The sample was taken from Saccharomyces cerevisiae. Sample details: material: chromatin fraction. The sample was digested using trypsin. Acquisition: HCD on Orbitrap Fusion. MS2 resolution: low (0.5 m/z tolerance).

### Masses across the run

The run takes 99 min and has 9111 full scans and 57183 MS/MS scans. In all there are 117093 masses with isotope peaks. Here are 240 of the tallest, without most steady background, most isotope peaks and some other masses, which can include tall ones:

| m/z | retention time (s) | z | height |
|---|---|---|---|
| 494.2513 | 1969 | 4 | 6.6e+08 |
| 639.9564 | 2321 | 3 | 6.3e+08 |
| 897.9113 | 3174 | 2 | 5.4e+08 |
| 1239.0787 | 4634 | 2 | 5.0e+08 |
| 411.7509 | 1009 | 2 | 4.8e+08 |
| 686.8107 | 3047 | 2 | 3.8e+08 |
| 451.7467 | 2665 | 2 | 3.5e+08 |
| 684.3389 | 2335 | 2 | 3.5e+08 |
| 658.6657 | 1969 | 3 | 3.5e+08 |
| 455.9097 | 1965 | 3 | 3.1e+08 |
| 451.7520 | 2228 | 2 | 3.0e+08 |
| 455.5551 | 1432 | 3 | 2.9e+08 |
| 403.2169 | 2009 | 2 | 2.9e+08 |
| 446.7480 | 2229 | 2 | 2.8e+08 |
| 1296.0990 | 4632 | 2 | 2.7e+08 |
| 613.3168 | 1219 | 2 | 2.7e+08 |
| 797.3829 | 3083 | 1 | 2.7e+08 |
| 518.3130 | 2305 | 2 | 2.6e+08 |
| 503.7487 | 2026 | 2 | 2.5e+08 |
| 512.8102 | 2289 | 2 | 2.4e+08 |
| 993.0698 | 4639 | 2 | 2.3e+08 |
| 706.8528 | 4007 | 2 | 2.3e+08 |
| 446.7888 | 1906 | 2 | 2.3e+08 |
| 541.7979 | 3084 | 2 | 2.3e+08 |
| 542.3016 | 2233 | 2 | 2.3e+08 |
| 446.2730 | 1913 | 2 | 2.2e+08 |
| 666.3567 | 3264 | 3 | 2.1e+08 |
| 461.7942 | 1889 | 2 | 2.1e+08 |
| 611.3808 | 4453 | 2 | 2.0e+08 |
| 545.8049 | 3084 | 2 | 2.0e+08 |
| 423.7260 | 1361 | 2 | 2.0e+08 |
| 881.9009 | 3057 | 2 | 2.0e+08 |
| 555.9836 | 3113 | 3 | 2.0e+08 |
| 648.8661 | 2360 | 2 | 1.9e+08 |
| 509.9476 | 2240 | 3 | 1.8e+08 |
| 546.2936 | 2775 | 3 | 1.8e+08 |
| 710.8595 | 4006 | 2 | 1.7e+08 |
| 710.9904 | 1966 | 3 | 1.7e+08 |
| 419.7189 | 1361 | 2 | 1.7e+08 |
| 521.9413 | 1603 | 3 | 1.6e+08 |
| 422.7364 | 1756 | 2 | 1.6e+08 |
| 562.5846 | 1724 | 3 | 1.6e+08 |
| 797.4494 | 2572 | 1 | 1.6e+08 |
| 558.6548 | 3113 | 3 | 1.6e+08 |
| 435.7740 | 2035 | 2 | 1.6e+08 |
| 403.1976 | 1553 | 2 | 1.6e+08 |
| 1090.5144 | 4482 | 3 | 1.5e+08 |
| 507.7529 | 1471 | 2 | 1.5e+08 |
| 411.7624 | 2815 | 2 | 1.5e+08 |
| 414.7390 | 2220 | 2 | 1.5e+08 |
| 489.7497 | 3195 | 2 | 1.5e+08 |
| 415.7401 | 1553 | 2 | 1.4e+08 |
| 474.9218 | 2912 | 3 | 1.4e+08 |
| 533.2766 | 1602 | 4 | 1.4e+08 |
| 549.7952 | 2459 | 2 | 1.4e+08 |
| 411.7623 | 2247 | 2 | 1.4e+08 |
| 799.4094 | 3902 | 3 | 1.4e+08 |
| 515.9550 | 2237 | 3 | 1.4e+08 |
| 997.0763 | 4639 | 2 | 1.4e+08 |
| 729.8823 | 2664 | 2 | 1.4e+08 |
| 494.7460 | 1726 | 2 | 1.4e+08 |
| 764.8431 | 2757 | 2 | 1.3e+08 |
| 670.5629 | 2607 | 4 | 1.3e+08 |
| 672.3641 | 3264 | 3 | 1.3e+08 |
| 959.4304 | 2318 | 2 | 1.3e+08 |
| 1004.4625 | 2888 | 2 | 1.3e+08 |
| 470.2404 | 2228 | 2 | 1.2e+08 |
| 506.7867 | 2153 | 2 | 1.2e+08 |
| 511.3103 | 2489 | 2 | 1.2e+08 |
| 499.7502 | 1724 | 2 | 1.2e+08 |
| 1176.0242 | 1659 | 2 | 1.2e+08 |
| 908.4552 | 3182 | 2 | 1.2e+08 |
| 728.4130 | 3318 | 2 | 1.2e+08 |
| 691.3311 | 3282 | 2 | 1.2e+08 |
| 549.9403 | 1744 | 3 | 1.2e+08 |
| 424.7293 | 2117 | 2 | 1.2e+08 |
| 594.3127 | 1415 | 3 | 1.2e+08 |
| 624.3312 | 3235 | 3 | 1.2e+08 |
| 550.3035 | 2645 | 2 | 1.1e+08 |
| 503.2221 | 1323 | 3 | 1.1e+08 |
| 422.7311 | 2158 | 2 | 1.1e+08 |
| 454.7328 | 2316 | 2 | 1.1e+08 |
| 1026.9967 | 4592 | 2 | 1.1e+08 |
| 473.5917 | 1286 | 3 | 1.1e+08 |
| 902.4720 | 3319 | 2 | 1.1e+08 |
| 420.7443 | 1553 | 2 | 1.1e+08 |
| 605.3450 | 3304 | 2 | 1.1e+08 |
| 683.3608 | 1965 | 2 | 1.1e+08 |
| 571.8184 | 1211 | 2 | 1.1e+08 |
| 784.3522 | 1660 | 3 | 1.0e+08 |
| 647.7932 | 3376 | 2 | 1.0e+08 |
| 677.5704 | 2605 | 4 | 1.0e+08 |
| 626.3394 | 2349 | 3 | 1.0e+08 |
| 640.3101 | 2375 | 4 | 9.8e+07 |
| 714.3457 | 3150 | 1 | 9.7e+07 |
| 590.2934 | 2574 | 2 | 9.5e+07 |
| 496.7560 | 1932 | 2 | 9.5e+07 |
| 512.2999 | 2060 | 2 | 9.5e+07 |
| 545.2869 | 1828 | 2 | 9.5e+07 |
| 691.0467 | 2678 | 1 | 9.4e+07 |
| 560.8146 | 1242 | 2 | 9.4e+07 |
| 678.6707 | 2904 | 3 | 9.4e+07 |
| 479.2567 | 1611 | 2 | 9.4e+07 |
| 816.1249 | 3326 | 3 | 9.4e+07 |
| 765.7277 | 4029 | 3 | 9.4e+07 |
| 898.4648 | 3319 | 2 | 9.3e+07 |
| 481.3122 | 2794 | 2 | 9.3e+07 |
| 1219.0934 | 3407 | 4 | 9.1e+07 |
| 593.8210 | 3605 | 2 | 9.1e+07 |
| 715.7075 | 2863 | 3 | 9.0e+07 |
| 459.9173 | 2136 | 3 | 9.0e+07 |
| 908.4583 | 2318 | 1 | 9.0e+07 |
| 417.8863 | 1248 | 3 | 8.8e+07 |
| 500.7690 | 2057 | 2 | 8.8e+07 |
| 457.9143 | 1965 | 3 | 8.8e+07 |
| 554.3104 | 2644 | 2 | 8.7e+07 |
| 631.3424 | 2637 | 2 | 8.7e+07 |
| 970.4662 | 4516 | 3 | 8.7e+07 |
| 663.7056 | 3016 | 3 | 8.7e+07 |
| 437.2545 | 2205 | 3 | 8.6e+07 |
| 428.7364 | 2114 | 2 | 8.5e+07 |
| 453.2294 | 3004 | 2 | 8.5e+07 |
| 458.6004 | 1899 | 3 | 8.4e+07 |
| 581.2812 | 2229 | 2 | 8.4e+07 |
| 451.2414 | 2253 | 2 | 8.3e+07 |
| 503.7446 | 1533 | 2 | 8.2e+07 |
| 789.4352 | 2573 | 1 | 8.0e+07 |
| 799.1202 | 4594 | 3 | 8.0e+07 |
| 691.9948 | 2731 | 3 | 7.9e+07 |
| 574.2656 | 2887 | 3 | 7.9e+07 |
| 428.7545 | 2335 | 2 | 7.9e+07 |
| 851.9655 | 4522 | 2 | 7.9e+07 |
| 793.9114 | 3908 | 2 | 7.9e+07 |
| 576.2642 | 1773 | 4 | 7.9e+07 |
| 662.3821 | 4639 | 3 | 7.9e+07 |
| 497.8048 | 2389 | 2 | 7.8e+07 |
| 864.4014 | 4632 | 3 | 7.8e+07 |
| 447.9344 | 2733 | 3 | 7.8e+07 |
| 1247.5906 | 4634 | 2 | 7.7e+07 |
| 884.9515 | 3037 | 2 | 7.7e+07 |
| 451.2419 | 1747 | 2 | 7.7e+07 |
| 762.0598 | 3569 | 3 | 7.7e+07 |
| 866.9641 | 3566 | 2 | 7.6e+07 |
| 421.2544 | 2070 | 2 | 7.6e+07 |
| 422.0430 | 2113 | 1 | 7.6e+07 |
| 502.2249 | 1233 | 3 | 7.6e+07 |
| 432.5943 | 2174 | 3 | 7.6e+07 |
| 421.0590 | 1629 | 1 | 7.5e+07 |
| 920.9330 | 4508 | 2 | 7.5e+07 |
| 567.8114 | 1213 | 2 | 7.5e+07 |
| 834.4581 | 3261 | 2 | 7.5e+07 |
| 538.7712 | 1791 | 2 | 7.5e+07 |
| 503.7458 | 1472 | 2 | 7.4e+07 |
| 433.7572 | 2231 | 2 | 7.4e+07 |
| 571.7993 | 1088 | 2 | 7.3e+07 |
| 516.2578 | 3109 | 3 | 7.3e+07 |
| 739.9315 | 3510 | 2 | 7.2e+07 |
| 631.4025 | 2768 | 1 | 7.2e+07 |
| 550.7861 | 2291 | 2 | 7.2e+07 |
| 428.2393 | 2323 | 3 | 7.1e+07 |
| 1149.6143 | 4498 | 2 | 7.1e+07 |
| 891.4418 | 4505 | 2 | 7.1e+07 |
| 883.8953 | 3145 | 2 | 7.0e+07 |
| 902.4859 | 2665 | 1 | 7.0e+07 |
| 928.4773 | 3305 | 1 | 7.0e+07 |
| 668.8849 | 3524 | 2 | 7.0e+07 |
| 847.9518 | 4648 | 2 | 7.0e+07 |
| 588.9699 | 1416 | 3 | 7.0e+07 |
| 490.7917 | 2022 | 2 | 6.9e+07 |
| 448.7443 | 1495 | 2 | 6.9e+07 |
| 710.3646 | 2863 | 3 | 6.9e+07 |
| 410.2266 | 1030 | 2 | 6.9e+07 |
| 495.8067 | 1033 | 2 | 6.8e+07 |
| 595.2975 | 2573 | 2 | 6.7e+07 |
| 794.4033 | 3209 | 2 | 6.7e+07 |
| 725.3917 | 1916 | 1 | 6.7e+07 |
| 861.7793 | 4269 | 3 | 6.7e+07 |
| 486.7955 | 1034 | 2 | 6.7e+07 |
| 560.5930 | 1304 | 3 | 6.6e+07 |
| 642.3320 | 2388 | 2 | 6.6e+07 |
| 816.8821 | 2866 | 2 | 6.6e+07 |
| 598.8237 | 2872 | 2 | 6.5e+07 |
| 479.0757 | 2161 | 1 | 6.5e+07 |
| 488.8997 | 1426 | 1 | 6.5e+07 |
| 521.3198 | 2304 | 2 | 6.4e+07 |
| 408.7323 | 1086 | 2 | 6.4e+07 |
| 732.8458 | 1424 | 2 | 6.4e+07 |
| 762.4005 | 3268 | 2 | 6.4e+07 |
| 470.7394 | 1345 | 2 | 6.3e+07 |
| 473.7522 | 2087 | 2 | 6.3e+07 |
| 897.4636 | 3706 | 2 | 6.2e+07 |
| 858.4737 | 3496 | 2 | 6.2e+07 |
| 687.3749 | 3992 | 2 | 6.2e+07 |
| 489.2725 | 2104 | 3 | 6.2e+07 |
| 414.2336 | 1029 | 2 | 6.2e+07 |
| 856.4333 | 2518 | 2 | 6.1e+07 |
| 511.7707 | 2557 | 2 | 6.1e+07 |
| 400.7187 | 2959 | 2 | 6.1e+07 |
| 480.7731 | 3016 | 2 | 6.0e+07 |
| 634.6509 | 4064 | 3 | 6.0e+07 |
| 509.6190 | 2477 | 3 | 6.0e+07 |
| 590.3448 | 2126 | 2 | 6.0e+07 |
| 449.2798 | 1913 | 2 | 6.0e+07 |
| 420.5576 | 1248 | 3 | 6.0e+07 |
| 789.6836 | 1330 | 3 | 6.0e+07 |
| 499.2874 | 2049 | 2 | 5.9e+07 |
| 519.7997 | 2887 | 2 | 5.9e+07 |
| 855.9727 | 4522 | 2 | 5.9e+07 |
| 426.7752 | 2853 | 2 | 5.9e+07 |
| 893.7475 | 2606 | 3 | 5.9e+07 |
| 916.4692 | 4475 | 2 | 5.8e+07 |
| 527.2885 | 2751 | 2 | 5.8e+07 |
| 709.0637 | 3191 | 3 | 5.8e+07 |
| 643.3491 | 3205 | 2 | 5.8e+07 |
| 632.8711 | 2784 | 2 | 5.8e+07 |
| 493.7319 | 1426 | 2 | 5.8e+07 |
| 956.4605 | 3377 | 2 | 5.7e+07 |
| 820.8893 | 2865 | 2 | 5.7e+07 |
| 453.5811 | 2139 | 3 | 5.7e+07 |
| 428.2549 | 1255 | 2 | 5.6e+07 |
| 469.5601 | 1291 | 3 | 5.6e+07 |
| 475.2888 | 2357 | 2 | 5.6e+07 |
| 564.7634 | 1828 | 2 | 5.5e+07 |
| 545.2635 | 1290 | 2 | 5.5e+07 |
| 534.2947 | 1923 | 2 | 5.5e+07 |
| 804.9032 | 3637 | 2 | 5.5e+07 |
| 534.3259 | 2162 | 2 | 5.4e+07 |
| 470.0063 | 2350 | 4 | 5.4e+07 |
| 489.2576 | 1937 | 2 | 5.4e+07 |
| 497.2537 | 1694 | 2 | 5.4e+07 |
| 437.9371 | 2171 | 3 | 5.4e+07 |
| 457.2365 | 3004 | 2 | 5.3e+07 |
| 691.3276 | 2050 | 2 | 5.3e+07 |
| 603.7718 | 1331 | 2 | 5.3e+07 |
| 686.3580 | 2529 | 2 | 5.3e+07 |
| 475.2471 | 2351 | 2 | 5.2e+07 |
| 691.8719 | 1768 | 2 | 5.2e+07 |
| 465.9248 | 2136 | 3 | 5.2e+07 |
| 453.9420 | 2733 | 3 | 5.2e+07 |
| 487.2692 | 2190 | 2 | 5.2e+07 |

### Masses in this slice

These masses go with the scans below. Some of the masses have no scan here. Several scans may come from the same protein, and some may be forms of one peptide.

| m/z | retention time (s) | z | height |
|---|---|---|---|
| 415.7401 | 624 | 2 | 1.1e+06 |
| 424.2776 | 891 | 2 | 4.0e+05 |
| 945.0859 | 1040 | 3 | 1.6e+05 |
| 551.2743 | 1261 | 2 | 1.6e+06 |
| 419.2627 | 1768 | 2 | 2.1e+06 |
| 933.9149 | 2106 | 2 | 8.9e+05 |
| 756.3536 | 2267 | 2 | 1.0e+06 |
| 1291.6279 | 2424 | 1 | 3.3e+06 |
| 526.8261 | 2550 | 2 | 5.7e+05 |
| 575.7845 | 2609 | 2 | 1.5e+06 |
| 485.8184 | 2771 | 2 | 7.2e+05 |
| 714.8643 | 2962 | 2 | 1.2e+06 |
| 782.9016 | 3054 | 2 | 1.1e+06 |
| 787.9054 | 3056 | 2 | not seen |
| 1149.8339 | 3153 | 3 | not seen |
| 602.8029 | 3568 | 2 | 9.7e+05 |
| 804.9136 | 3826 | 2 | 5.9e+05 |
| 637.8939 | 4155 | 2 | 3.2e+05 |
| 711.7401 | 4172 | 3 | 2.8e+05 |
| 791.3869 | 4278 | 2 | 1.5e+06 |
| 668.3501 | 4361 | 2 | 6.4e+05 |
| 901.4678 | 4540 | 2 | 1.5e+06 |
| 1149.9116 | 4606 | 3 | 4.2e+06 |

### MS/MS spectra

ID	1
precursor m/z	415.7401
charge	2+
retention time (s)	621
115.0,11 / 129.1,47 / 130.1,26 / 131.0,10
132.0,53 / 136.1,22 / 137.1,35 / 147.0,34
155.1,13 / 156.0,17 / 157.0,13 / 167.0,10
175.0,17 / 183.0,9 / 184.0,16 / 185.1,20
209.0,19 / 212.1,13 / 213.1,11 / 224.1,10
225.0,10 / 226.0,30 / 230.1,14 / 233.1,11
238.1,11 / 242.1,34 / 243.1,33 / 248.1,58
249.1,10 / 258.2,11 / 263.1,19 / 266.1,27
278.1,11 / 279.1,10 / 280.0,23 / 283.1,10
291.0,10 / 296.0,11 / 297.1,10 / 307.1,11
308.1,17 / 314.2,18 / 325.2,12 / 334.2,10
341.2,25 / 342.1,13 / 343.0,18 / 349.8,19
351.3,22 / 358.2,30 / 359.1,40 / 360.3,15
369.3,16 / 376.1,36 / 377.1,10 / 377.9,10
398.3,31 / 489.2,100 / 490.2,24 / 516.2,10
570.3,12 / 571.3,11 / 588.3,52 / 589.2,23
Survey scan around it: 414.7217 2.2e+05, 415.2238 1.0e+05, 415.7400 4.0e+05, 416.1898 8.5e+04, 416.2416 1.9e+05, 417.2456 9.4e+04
Peaks accounted for:
* 147.0 = y(1)+
* 588.3 = y(5)+
* 358.2 = b(3)+
* 129.1 = y(1)-H2O+
* 242.1 = y(2)-H2O+
* 398.3 = y(3)-H2O+
* 589.2 = y(5)+ M+1
Putative peptide: EIDGRLK
Confidence: highly likely
From: Structural maintenance of chromosomes protein 6 (SMC6, Q12749)

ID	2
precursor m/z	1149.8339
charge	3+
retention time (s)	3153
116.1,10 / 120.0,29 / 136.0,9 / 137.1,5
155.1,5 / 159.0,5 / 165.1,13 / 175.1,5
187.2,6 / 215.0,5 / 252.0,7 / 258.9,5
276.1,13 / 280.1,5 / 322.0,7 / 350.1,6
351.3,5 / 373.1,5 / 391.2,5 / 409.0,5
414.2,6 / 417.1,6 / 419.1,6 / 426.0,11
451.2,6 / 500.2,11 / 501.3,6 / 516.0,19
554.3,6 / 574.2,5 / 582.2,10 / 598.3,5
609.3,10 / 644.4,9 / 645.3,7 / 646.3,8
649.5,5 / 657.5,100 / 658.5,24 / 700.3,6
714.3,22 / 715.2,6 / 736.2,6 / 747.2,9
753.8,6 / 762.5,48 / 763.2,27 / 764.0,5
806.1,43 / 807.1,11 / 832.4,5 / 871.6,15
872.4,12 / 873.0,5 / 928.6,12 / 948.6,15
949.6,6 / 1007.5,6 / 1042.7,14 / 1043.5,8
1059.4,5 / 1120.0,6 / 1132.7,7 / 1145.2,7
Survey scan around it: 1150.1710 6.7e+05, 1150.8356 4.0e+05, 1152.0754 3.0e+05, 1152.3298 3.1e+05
Peaks accounted for:
* 175.1 = y(1)+
* 451.2 = y(7)++
* 516.0 = y(8)++
* 609.3 = y(10)++
* 714.3 = y(12)++
* 762.5 = y(13)++
* 806.1 = y(14)++
* 871.6 = y(15)++
* 1042.7 = y(18)++
* 276.1 = b(2)+
* 391.2 = b(3)+
* 763.2 = b(6)+
* 948.6 = b(8)+
* 554.3 = y(4)-H2O+
* 373.1 = b(3)-H2O+
* 657.5 = y(17)+++ or y(11)++
* 120.0 = imm(F)
* 764.0 = b(6)+ M+1
* 949.6 = b(8)+ M+1
Putative peptide: FQDDEQNAGEDDNDIMSPLPADEEAELQRR
Confidence: almost certain
From: DNA replication licensing factor MCM3 (MCM3, P24279)

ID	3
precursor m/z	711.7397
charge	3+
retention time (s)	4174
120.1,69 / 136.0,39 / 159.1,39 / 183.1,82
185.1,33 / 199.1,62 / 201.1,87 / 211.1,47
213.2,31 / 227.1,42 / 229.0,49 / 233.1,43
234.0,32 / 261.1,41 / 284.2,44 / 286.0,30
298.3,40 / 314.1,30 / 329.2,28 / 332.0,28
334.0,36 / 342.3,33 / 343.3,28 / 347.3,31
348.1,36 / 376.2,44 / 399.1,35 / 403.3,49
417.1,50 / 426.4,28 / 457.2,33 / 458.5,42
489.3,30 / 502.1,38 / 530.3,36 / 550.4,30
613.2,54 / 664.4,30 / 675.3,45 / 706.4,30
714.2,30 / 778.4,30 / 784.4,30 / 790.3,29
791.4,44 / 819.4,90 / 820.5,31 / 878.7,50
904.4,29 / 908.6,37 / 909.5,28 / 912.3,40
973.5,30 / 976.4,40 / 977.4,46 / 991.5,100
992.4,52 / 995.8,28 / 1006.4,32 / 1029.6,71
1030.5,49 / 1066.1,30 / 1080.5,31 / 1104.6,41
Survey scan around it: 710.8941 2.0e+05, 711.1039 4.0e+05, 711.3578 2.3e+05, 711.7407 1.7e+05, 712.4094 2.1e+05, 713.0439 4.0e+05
Peaks accounted for:
* 347.3 = y(3)+
* 904.4 = y(8)+
* 991.5 = y(9)+
* 1104.6 = y(10)+
* 706.4 = b(6)+
* 819.4 = b(7)+
* 1029.6 = b(9)+
* 329.2 = y(3)-H2O+
* 973.5 = y(9)-H2O+
* 136.0 = imm(Y)
* 820.5 = b(7)+ M+1
* 992.4 = y(9)+ M+1
* 1030.5 = b(9)+ M+1
Putative peptide: KVDIYSLPLISTDVLEISK
Confidence: almost certain
From: Nucleoporin POM152 (POM152, P39685)

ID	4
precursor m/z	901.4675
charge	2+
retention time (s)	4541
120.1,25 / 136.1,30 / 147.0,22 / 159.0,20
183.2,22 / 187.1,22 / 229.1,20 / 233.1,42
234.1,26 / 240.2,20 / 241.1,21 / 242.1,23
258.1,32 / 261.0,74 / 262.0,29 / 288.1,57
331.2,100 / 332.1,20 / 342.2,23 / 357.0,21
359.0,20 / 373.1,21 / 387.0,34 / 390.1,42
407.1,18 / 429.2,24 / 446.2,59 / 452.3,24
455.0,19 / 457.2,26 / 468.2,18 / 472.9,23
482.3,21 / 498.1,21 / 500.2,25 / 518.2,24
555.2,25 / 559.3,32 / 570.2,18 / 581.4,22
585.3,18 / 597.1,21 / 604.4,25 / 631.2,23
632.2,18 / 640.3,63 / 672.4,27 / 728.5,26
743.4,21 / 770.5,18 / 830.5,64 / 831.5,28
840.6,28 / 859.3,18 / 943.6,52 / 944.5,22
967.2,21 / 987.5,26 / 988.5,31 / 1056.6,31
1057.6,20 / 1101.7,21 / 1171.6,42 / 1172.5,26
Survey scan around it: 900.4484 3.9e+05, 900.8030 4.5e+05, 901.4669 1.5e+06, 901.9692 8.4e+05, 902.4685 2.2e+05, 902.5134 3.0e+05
Peaks accounted for:
* 147.0 = y(1)+
* 234.1 = y(2)+
* 331.2 = y(3)+
* 446.2 = y(4)+
* 559.3 = y(5)+
* 672.4 = y(6)+
* 743.4 = y(7)+
* 830.5 = y(8)+
* 943.6 = y(9)+
* 1056.6 = y(10)+
* 1171.6 = y(11)+
* 261.0 = b(2)+
* 390.1 = b(3)+
* 518.2 = b(4)+
* 631.2 = b(5)+
* 859.3 = b(7)+
* 500.2 = b(4)-H2O+
* 233.1 = a(2)+
* 831.5 = y(8)+ M+1
* 944.5 = y(9)+ M+1
* 1057.6 = y(10)+ M+1
* 1172.5 = y(11)+ M+1
Putative peptide: MEEQLDLLSAILDPSK
Confidence: almost certain
From: Mediator of RNA polymerase II transcription subunit 11 (MED11, Q99278)

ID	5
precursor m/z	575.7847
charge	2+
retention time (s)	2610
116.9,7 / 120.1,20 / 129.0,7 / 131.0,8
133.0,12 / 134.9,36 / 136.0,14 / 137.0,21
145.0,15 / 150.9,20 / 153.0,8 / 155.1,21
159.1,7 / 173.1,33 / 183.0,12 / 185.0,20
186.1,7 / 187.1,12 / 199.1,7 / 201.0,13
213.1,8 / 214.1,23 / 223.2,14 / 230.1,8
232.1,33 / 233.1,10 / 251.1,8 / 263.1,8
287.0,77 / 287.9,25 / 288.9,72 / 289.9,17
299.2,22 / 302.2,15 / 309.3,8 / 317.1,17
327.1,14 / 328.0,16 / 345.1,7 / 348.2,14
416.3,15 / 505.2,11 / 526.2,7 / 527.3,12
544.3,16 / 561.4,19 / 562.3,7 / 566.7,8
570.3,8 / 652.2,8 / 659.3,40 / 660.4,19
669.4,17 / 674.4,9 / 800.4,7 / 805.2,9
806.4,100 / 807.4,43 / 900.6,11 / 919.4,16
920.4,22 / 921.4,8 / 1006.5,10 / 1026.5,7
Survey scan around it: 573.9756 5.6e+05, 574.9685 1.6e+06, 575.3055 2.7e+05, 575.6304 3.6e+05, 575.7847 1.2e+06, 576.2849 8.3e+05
Peaks accounted for:
* 155.1 = y(1)+
* 302.2 = y(2)+
* 416.3 = y(3)+
* 544.3 = y(4)+
* 659.3 = y(5)+
* 806.4 = y(6)+
* 919.4 = y(7)+
* 1006.5 = y(8)+
* 145.0 = b(2)+
* 232.1 = b(3)+
* 345.1 = b(4)+
* 526.2 = y(4)-H2O+
* 527.3 = y(4)-NH3+
* 214.1 = b(3)-H2O+
* 327.1 = b(4)-H2O+
* 116.9 = a(2)+
* 317.1 = a(4)+
* 566.7 = precursor-H2O++
* 120.1 = imm(F)
* 660.4 = y(5)+ M+1
* 807.4 = y(6)+ M+1
Putative peptide: SGSIFDQNFK(+8)
Confidence: almost certain
From: Protein PSP2 (PSP2, P50109)

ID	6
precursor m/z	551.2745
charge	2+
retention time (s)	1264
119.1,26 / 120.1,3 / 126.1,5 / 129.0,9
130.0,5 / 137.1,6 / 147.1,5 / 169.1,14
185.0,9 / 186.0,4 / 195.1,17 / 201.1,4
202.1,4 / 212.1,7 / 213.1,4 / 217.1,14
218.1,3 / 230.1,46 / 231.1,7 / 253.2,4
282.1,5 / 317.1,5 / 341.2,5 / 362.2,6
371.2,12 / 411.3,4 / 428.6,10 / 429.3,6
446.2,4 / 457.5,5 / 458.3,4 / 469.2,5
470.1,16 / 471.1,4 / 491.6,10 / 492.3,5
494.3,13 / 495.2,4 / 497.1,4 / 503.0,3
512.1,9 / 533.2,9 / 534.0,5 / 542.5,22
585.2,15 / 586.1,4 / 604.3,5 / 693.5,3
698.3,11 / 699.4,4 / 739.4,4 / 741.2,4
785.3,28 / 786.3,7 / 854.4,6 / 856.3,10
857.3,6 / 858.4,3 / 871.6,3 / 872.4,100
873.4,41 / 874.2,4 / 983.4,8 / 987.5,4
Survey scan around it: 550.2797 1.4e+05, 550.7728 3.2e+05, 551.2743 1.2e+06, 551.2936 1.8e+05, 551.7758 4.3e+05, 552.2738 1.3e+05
Peaks accounted for:
* 185.0 = y(1)+
* 341.2 = y(3)+
* 470.1 = y(4)+
* 585.2 = y(5)+
* 698.3 = y(6)+
* 785.3 = y(7)+
* 872.4 = y(8)+
* 230.1 = b(2)+
* 317.1 = b(3)+
* 854.4 = y(8)-H2O+
* 983.4 = y(9)-NH3+
* 212.1 = b(2)-H2O+
* 202.1 = a(2)+
* 604.3 = a(6)+
* 542.5 = precursor-H2O++
* 471.1 = y(4)+ M+1
* 586.1 = y(5)+ M+1
* 699.4 = y(6)+ M+1
* 786.3 = y(7)+ M+1
* 873.4 = y(8)+ M+1
Putative peptide: TQSSLDEGVR(+10)
Confidence: almost certain
From: Succinate dehydrogenase [ubiquinone] flavoprotein subunit, mitochondrial (SDH1, Q00711)

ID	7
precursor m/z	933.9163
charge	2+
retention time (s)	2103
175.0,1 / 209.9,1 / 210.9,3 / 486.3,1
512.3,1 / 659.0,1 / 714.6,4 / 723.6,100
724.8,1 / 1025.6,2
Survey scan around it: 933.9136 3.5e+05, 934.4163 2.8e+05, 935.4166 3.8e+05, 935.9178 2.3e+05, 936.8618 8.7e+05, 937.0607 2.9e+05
Peaks accounted for: -
Putative peptide: no confident match

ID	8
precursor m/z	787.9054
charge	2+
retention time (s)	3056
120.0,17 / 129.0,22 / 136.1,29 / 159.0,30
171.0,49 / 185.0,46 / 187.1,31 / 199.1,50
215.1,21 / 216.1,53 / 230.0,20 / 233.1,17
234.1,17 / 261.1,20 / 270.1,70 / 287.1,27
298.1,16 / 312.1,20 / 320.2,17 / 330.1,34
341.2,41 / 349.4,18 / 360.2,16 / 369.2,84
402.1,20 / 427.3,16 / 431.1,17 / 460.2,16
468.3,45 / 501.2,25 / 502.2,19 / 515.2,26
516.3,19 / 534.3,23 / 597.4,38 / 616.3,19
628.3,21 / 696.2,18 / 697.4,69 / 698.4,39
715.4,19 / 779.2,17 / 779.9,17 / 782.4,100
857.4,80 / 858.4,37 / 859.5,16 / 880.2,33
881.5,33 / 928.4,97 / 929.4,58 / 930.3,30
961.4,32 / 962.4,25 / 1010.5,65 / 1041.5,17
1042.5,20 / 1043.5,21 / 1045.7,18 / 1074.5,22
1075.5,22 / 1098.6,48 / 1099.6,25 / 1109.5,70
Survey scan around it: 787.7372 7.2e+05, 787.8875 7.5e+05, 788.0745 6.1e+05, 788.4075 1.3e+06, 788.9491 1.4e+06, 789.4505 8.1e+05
Peaks accounted for:
* 185.0 = y(1)+
* 515.2 = y(4)+
* 628.3 = y(5)+
* 857.4 = y(8)+
* 928.4 = y(9)+
* 1041.5 = y(10)+
* 1098.6 = y(11)+
* 215.1 = b(2)+
* 330.1 = b(3)+
* 534.3 = b(5)+
* 312.1 = b(3)-H2O+
* 1042.5 = b(11)-H2O+
* 187.1 = a(2)+
* 120.0 = imm(F)
* 858.4 = y(8)+ M+1
* 929.4 = y(9)+ M+1
* 1099.6 = y(11)+ M+1
Putative peptide: LTDFGLAAGTISNER(+10)
Confidence: almost certain
From: Cell cycle protein kinase DBF2 (DBF2, P22204)

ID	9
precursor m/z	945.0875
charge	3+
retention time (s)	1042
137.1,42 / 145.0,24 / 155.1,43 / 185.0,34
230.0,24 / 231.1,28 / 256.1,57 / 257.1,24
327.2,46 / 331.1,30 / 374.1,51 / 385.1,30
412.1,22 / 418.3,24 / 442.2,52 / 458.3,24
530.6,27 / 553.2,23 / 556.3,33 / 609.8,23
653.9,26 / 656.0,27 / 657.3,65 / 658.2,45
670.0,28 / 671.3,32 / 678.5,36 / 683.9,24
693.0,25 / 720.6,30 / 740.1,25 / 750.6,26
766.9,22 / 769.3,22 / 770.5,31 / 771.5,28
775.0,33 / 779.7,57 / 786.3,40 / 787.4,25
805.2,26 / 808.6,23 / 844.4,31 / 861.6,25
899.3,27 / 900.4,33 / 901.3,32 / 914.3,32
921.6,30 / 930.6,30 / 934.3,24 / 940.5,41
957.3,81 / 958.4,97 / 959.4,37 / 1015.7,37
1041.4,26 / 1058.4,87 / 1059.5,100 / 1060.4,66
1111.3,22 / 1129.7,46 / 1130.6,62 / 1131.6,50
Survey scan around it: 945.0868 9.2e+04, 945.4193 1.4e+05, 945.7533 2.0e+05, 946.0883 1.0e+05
Peaks accounted for:
* 155.1 = y(1)+
* 256.1 = y(2)+
* 327.2 = y(3)+
* 442.2 = y(4)+
* 657.3 = y(6)+
* 786.3 = y(7)+
* 900.4 = y(8)+
* 957.3 = y(9)+
* 1058.4 = y(10)+
* 1129.7 = y(21)++
* 145.0 = b(2)+
* 374.1 = b(4)+
* 805.2 = b(8)+
* 553.2 = y(5)-NH3+
* 769.3 = y(7)-NH3+
* 1041.4 = y(10)-NH3+
* 787.4 = y(7)+ M+1
Putative peptide: GSQTTTNDSK(+8)EESTTEATGNESQDATK(+8)
Confidence: almost certain
From: Nucleoporin NUP2 (NUP2, P32499)

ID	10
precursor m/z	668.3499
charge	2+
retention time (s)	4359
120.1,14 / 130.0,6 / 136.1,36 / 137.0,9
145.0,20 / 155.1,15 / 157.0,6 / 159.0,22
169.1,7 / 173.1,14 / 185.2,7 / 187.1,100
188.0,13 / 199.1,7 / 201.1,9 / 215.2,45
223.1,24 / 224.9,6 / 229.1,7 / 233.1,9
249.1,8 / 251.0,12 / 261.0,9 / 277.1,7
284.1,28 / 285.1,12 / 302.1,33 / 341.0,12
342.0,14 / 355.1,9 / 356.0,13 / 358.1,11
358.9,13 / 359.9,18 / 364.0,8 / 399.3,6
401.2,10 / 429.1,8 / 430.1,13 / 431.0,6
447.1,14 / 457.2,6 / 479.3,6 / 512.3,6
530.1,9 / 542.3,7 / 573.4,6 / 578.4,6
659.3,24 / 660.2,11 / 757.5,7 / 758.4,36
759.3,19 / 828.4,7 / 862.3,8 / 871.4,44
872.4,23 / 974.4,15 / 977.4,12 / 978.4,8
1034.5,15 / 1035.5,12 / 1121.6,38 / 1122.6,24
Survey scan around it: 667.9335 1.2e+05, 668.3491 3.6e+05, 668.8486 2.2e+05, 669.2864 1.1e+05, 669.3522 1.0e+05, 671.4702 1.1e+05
Peaks accounted for:
* 155.1 = y(1)+
* 302.1 = y(2)+
* 401.2 = y(3)+
* 530.1 = y(4)+
* 758.4 = y(6)+
* 871.4 = y(7)+
* 1121.6 = y(9)+
* 215.2 = b(2)+
* 578.4 = b(5)+
* 512.3 = y(4)-H2O+
* 447.1 = b(4)-H2O+
* 187.1 = a(2)+
* 284.1 = b(3)-H2O+ or y(2)-H2O+
* 1034.5 = y(8)+ or b(9)+
* 120.1 = imm(F)
* 136.1 = imm(Y)
* 759.3 = y(6)+ M+1
* 872.4 = y(7)+ M+1
* 1122.6 = y(9)+ M+1
Putative peptide: DVSYLVEEVFK(+8)
Confidence: almost certain
From: tRNA threonylcarbamoyladenosine dehydratase 2 (TCD2, P36101)

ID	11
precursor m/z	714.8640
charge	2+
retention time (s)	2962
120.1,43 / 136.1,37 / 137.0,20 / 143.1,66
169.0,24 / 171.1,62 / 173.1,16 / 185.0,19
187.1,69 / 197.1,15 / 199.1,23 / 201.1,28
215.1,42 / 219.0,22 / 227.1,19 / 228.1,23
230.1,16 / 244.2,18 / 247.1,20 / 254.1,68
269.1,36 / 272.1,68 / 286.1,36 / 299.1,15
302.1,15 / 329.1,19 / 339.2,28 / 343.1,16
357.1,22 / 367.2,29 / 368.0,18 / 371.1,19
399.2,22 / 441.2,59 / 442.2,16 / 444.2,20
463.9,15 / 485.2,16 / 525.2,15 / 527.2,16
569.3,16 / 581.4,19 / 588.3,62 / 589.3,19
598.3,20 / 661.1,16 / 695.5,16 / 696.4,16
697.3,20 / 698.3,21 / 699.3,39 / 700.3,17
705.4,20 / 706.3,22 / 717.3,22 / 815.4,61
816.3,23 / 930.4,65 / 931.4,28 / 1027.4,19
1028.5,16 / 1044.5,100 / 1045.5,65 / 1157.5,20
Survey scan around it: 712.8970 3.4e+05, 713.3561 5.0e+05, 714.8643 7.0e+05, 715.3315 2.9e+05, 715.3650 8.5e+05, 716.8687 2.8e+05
Peaks accounted for:
* 269.1 = y(3)+
* 441.2 = y(5)+
* 588.3 = y(6)+
* 815.4 = y(8)+
* 930.4 = y(9)+
* 1044.5 = y(10)+
* 1157.5 = y(11)+
* 171.1 = b(2)+
* 272.1 = b(3)+
* 698.3 = y(7)-H2O+
* 699.3 = y(7)-NH3+
* 254.1 = b(3)-H2O+
* 143.1 = a(2)+
* 244.2 = a(3)+
* 367.2 = b(4)-H2O+ or y(4)-NH3+
* 1027.4 = y(10)-NH3+ or b(10)-H2O+
* 120.1 = imm(F)
* 442.2 = y(5)+ M+1
* 589.3 = y(6)+ M+1
* 700.3 = y(7)-NH3+ M+1
* 816.3 = y(8)+ M+1
* 931.4 = y(9)+ M+1
Putative peptide: GLTLNDVQFGDGGK(+8)
Confidence: almost certain
From: Enhancer of mRNA-decapping protein 3 (EDC3, P39998)

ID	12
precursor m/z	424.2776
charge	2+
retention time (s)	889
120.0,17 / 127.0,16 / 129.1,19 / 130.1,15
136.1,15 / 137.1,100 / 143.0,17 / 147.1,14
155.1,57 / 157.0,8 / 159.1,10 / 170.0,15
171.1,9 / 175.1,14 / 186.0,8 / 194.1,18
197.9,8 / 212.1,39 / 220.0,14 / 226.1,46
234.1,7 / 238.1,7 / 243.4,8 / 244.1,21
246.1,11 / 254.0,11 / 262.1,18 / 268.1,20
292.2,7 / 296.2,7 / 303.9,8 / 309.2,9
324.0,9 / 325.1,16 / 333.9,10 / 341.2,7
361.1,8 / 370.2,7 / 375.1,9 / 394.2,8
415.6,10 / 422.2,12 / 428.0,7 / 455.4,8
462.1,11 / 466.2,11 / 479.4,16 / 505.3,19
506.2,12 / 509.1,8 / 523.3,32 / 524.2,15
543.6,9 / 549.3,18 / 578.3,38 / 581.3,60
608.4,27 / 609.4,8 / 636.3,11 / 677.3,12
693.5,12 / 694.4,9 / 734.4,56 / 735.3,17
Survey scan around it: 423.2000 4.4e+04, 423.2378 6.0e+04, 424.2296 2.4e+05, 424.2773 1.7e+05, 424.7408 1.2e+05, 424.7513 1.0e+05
Peaks accounted for:
* 155.1 = y(1)+
* 212.1 = y(2)+
* 325.1 = y(3)+
* 341.2 = y(7)++
* 238.1 = b(2)+
* 309.2 = b(3)+
* 422.2 = b(4)+
* 523.3 = b(5)+
* 636.3 = b(6)+
* 693.5 = b(7)+
* 137.1 = y(1)-H2O+
* 194.1 = y(2)-H2O+
* 220.0 = b(2)-H2O+
* 292.2 = b(3)-NH3+
* 505.3 = b(5)-H2O+
* 524.2 = b(5)+ M+1
Putative peptide: R(+10)AAITLGK(+8)
Confidence: almost certain
From: Inclusion body clearance protein IML2 (IML2, P47031)

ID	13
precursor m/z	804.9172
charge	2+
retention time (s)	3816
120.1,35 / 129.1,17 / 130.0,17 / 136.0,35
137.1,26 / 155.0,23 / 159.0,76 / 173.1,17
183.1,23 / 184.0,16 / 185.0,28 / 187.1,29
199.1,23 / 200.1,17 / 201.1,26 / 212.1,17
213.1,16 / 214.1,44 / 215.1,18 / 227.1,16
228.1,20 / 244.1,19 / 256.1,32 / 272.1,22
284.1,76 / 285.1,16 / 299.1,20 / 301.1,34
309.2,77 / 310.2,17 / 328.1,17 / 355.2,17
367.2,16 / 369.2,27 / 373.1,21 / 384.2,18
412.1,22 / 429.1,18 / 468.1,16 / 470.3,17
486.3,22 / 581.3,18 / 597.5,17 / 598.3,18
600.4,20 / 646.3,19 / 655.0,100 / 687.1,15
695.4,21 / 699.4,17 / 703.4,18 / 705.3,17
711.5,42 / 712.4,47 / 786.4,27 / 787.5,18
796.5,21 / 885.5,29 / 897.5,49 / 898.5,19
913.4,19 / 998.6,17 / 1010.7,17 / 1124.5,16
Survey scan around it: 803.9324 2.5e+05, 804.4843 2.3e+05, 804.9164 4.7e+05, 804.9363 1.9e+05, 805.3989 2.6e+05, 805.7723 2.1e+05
Peaks accounted for:
* 155.0 = y(1)+
* 256.1 = y(2)+
* 369.2 = y(3)+
* 711.5 = y(6)+
* 897.5 = y(7)+
* 1010.7 = y(8)+
* 1124.5 = y(9)+
* 655.0 = y(11)++
* 301.1 = b(2)+
* 712.4 = b(6)+
* 284.1 = b(2)-NH3+
* 468.1 = b(4)-NH3+
* 581.3 = b(5)-H2O+
* 695.4 = b(6)-NH3+
Putative peptide: WNPSNIWNEVITK(+8)
Confidence: almost certain
From: Bud site selection protein 22 (BUD22, Q04347)

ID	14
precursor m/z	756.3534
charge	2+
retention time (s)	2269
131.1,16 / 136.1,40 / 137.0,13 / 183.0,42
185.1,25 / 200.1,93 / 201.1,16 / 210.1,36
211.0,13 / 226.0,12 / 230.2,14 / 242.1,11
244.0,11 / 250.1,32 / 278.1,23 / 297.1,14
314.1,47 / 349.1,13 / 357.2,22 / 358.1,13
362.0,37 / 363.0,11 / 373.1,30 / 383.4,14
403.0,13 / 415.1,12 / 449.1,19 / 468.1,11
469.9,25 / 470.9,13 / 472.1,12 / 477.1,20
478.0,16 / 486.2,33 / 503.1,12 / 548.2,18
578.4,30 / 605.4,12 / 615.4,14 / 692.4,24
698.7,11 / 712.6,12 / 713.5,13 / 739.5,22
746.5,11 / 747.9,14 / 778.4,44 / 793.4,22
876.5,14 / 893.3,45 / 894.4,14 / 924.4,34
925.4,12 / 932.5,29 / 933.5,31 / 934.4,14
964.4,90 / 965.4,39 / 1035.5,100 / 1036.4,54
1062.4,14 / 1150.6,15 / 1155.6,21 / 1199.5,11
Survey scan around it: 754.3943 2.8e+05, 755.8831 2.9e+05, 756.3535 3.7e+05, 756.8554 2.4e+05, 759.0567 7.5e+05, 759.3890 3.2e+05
Peaks accounted for:
* 185.1 = y(1)+
* 373.1 = y(3)+
* 486.2 = y(4)+
* 615.4 = y(5)+
* 778.4 = y(6)+
* 893.3 = y(7)+
* 964.4 = y(8)+
* 1035.5 = y(9)+
* 200.1 = b(2)+
* 314.1 = b(3)+
* 477.1 = b(4)+
* 548.2 = b(5)+
* 183.0 = b(2)-NH3+
* 297.1 = b(3)-NH3+
* 449.1 = a(4)+
* 136.1 = imm(Y)
* 894.4 = y(7)+ M+1
* 965.4 = y(8)+ M+1
* 1036.4 = y(9)+ M+1
Putative peptide: AQNYAADYELSTR(+10)
Confidence: almost certain
From: Inclusion body clearance protein IML2 (IML2, P47031)

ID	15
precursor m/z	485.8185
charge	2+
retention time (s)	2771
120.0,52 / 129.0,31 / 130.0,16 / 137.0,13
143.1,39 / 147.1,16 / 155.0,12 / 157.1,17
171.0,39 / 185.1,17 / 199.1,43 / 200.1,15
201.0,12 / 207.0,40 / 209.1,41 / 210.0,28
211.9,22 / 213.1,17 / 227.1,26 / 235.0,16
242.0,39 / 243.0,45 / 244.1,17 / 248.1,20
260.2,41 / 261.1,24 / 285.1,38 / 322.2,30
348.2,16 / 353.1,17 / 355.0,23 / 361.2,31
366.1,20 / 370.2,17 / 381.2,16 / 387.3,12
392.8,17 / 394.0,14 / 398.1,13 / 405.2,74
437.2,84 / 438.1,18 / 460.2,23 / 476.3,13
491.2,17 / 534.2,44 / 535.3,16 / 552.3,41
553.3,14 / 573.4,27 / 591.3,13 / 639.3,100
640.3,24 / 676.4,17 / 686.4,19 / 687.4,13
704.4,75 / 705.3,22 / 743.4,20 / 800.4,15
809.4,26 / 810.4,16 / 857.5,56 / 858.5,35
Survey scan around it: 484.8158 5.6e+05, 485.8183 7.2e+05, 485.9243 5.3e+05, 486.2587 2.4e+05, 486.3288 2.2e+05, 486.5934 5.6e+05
Peaks accounted for:
* 147.1 = y(1)+
* 248.1 = y(2)+
* 361.2 = y(3)+
* 460.2 = y(4)+
* 573.4 = y(5)+
* 686.4 = y(6)+
* 800.4 = y(7)+
* 857.5 = y(8)+
* 171.0 = b(2)+
* 285.1 = b(3)+
* 398.1 = b(4)+
* 129.0 = y(1)-H2O+
* 381.2 = b(4)-NH3+
* 143.1 = a(2)+
* 370.2 = a(4)+
* 858.5 = y(8)+ M+1
Putative peptide: IGNLIVLTK
Confidence: almost certain
From: Suppressor protein MPT5 (MPT5, P39016)

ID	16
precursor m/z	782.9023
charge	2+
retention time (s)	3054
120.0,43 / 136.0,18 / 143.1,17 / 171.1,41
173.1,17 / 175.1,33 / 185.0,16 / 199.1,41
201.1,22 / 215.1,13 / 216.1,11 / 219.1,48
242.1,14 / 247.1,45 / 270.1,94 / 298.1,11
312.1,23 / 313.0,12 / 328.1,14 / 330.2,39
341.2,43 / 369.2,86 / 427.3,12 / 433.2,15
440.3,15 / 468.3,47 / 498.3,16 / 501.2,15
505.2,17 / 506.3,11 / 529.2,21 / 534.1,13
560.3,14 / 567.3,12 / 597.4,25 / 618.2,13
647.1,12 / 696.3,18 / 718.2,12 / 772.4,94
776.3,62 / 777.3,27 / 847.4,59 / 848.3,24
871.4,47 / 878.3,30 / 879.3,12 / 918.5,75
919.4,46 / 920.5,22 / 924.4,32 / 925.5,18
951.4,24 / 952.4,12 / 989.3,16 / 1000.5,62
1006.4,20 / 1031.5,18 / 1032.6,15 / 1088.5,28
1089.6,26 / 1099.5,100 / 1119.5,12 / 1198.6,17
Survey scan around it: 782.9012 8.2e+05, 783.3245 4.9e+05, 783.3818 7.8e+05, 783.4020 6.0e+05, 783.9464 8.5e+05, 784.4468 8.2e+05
Relative to scan 8, this peptide measures about 10.01 Da lighter. Shared peaks include scan 8's b(2)+, b(3)+ and b(5)+. Shifted by that mass: scan 8's y(1)+ to 175.1, y(4)+ to 505.2, y(5)+ to 618.2, y(8)+ to 847.4, y(9)+ to 918.5.
Peaks accounted for:
* 175.1 = y(1)+
* 505.2 = y(4)+
* 618.2 = y(5)+
* 776.3 = y(7)+
* 847.4 = y(8)+
* 918.5 = y(9)+
* 1031.5 = y(10)+
* 1088.5 = y(11)+
* 215.1 = b(2)+
* 330.2 = b(3)+
* 534.1 = b(5)+
* 718.2 = b(7)+
* 312.1 = b(3)-H2O+
* 120.0 = imm(F)
* 777.3 = y(7)+ M+1
* 848.3 = y(8)+ M+1
* 919.4 = y(9)+ M+1
Putative peptide: LTDFGLAAGTISNER
Confidence: almost certain
From: Cell cycle protein kinase DBF2 (DBF2, P22204)

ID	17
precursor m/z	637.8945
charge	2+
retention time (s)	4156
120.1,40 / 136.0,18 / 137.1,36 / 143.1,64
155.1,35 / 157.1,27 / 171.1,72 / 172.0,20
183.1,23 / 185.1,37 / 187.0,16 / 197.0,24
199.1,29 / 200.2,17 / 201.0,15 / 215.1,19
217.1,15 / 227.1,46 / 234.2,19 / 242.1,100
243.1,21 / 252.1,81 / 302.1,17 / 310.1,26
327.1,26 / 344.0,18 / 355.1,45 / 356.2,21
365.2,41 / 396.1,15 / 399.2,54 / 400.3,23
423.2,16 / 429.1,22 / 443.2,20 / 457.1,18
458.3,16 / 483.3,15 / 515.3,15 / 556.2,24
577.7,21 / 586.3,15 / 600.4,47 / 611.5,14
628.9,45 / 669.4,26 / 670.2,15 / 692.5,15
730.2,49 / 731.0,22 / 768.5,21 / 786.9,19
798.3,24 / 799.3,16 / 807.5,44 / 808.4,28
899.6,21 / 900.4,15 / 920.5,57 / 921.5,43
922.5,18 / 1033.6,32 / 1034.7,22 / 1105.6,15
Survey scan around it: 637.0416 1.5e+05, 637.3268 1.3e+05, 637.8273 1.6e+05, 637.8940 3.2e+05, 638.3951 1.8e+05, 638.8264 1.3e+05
Peaks accounted for:
* 155.1 = y(1)+
* 252.1 = y(2)+
* 365.2 = y(3)+
* 692.5 = y(6)+
* 807.5 = y(7)+
* 920.5 = y(8)+
* 1033.6 = y(9)+
* 171.1 = b(2)+
* 242.1 = b(3)+
* 355.1 = b(4)+
* 137.1 = y(1)-H2O+
* 234.2 = y(2)-H2O+
* 143.1 = a(2)+
* 327.1 = a(4)+
* 628.9 = precursor-H2O++
* 808.4 = y(7)+ M+1
* 921.5 = y(8)+ M+1
* 1034.7 = y(9)+ M+1
Putative peptide: GLALLDDIVLPK(+8)
Confidence: almost certain
From: Inclusion body clearance protein IML2 (IML2, P47031)

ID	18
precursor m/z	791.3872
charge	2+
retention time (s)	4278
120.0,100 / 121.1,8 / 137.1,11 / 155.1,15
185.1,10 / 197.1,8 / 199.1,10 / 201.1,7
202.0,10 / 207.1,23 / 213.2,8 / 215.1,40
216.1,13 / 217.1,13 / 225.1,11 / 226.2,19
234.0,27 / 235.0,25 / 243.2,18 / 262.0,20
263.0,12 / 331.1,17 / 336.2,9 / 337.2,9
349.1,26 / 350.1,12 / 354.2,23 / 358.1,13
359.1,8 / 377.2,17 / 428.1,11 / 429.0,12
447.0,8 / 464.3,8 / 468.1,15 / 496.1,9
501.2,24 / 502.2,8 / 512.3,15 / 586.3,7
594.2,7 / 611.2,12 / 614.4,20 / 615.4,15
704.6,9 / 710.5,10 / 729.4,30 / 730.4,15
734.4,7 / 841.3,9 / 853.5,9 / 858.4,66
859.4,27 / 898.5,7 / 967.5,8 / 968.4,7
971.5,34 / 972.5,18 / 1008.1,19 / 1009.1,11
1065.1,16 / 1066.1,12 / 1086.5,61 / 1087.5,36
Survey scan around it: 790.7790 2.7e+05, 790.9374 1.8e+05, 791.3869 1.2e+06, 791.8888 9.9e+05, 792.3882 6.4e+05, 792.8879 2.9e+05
Peaks accounted for:
* 155.1 = y(1)+
* 226.2 = y(2)+
* 354.2 = y(3)+
* 501.2 = y(4)+
* 614.4 = y(5)+
* 729.4 = y(6)+
* 858.4 = y(7)+
* 971.5 = y(8)+
* 1086.5 = y(9)+
* 235.0 = b(2)+
* 349.1 = b(3)+
* 496.1 = b(4)+
* 611.2 = b(5)+
* 968.4 = b(8)+
* 137.1 = y(1)-H2O+
* 336.2 = y(3)-H2O+
* 331.1 = b(3)-H2O+
* 594.2 = b(5)-NH3+
* 207.1 = a(2)+
* 468.1 = a(4)+
* 502.2 = y(4)+ M+1
* 730.4 = y(6)+ M+1
* 859.4 = y(7)+ M+1
* 972.5 = y(8)+ M+1
* 1087.5 = y(9)+ M+1
Putative peptide: FSNFDIEDLFQAK(+8)
Confidence: almost certain
From: Protein PSP2 (PSP2, P50109)

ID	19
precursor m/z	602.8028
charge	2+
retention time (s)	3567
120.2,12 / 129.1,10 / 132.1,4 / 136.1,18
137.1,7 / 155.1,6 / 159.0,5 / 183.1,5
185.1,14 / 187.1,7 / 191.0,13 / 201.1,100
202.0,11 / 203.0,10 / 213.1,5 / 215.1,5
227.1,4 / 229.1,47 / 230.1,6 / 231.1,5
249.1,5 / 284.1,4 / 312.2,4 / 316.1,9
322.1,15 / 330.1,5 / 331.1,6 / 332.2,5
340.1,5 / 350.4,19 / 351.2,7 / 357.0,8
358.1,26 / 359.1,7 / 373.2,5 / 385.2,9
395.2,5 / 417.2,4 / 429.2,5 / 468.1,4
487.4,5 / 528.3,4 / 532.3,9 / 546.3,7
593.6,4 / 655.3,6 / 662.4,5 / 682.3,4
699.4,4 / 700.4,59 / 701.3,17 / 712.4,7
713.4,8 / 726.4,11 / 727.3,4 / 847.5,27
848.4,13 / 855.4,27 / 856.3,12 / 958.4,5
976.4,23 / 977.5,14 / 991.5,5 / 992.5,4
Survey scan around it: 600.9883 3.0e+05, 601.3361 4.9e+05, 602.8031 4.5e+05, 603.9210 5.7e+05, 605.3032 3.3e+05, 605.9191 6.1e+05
Peaks accounted for:
* 155.1 = y(1)+
* 284.1 = y(2)+
* 385.2 = y(3)+
* 532.3 = y(4)+
* 700.4 = y(6)+
* 847.5 = y(7)+
* 976.4 = y(8)+
* 229.1 = b(2)+
* 358.1 = b(3)+
* 682.3 = y(6)-H2O+
* 958.4 = y(8)-H2O+
* 340.1 = b(3)-H2O+
* 655.3 = b(6)-H2O+
* 201.1 = a(2)+
* 330.1 = a(3)+
* 120.2 = imm(F)
* 359.1 = b(3)+ M+1
* 701.3 = y(6)+ M+1
* 848.4 = y(7)+ M+1
* 977.5 = y(8)+ M+1
Putative peptide: DLEFPAFTEK(+8)
Confidence: almost certain
From: Cell cycle protein kinase DBF2 (DBF2, P22204)

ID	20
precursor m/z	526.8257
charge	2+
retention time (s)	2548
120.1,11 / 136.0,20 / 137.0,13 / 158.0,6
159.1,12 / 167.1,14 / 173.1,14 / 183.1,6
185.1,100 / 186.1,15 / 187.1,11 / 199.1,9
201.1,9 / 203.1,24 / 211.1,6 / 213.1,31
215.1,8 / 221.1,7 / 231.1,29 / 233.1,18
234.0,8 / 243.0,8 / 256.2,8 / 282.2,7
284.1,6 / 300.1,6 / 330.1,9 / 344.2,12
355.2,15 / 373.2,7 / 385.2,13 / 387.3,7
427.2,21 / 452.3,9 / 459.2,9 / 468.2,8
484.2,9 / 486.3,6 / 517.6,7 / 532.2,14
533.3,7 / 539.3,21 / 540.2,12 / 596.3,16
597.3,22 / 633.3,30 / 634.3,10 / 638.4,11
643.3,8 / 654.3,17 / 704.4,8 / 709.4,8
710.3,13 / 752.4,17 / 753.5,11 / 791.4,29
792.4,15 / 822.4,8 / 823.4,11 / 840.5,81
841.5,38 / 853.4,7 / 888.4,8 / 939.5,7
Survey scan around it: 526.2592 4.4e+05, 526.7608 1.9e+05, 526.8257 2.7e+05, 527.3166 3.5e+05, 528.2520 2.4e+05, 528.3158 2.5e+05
Peaks accounted for:
* 256.2 = y(2)+
* 355.2 = y(3)+
* 468.2 = y(4)+
* 654.3 = y(6)+
* 840.5 = y(8)+
* 939.5 = y(9)+
* 213.1 = b(2)+
* 300.1 = b(3)+
* 822.4 = y(8)-H2O+
* 823.4 = y(8)-NH3+
* 282.2 = b(3)-H2O+
* 185.1 = a(2)+
* 841.5 = y(8)+ M+1
Putative peptide: LVSVEGIVTK(+8)
Confidence: almost certain
From: DNA replication licensing factor MCM3 (MCM3, P24279)

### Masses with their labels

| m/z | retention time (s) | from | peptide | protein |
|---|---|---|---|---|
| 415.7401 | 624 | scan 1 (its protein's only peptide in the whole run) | EIDGRLK | SMC6 (rests on one peptide) |
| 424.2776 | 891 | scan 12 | R(+10)AAITLGK(+8) | IML2 |
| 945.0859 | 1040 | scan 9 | GSQTTTNDSK(+8)EESTTEATGNESQDATK(+8) | NUP2 |
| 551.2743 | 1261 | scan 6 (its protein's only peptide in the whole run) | TQSSLDEGVR(+10) | SDH1 (rests on one peptide) |
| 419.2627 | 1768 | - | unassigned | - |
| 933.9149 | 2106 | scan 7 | unassigned | - |
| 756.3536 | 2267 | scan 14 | AQNYAADYELSTR(+10) | IML2 |
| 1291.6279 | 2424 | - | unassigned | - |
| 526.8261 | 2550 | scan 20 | LVSVEGIVTK(+8) | MCM3 |
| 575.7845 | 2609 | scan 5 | SGSIFDQNFK(+8) | PSP2 |
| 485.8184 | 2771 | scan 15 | IGNLIVLTK | MPT5 |
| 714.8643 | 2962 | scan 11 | GLTLNDVQFGDGGK(+8) | EDC3 |
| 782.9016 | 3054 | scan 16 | LTDFGLAAGTISNER | DBF2 |
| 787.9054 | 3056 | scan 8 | LTDFGLAAGTISNER(+10) | DBF2 |
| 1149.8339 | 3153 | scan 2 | FQDDEQNAGEDDNDIMSPLPADEEAELQRR | MCM3 |
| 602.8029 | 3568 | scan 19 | DLEFPAFTEK(+8) | DBF2 |
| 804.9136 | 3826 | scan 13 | WNPSNIWNEVITK(+8) | BUD22 |
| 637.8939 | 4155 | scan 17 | GLALLDDIVLPK(+8) | IML2 |
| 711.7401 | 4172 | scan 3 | KVDIYSLPLISTDVLEISK | POM152 |
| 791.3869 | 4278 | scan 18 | FSNFDIEDLFQAK(+8) | PSP2 |
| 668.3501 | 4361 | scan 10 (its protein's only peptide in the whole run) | DVSYLVEEVFK(+8) | TCD2 (rests on one peptide) |
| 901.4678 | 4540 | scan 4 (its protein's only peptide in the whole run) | MEEQLDLLSAILDPSK | MED11 (rests on one peptide) |
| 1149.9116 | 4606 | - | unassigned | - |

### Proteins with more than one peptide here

- Scans 2 and 20: 2 peptides of DNA replication licensing factor MCM3 (MCM3, P24279). These scans cover residues 179-188 and 808-837 of its 971 residues.
- Scans 5 and 18: 2 peptides of Protein PSP2 (PSP2, P50109). These scans cover residues 120-132 and 156-165 of its 593 residues.
- Scans 8, 16 and 19: 2 peptides of Cell cycle protein kinase DBF2 (DBF2, P22204). These scans cover residues 316-330 and 343-352 of its 572 residues.
- Scans 12, 14 and 17: 3 peptides of Inclusion body clearance protein IML2 (IML2, P47031). These scans cover residues 93-100, 640-651 and 702-714 of its 731 residues.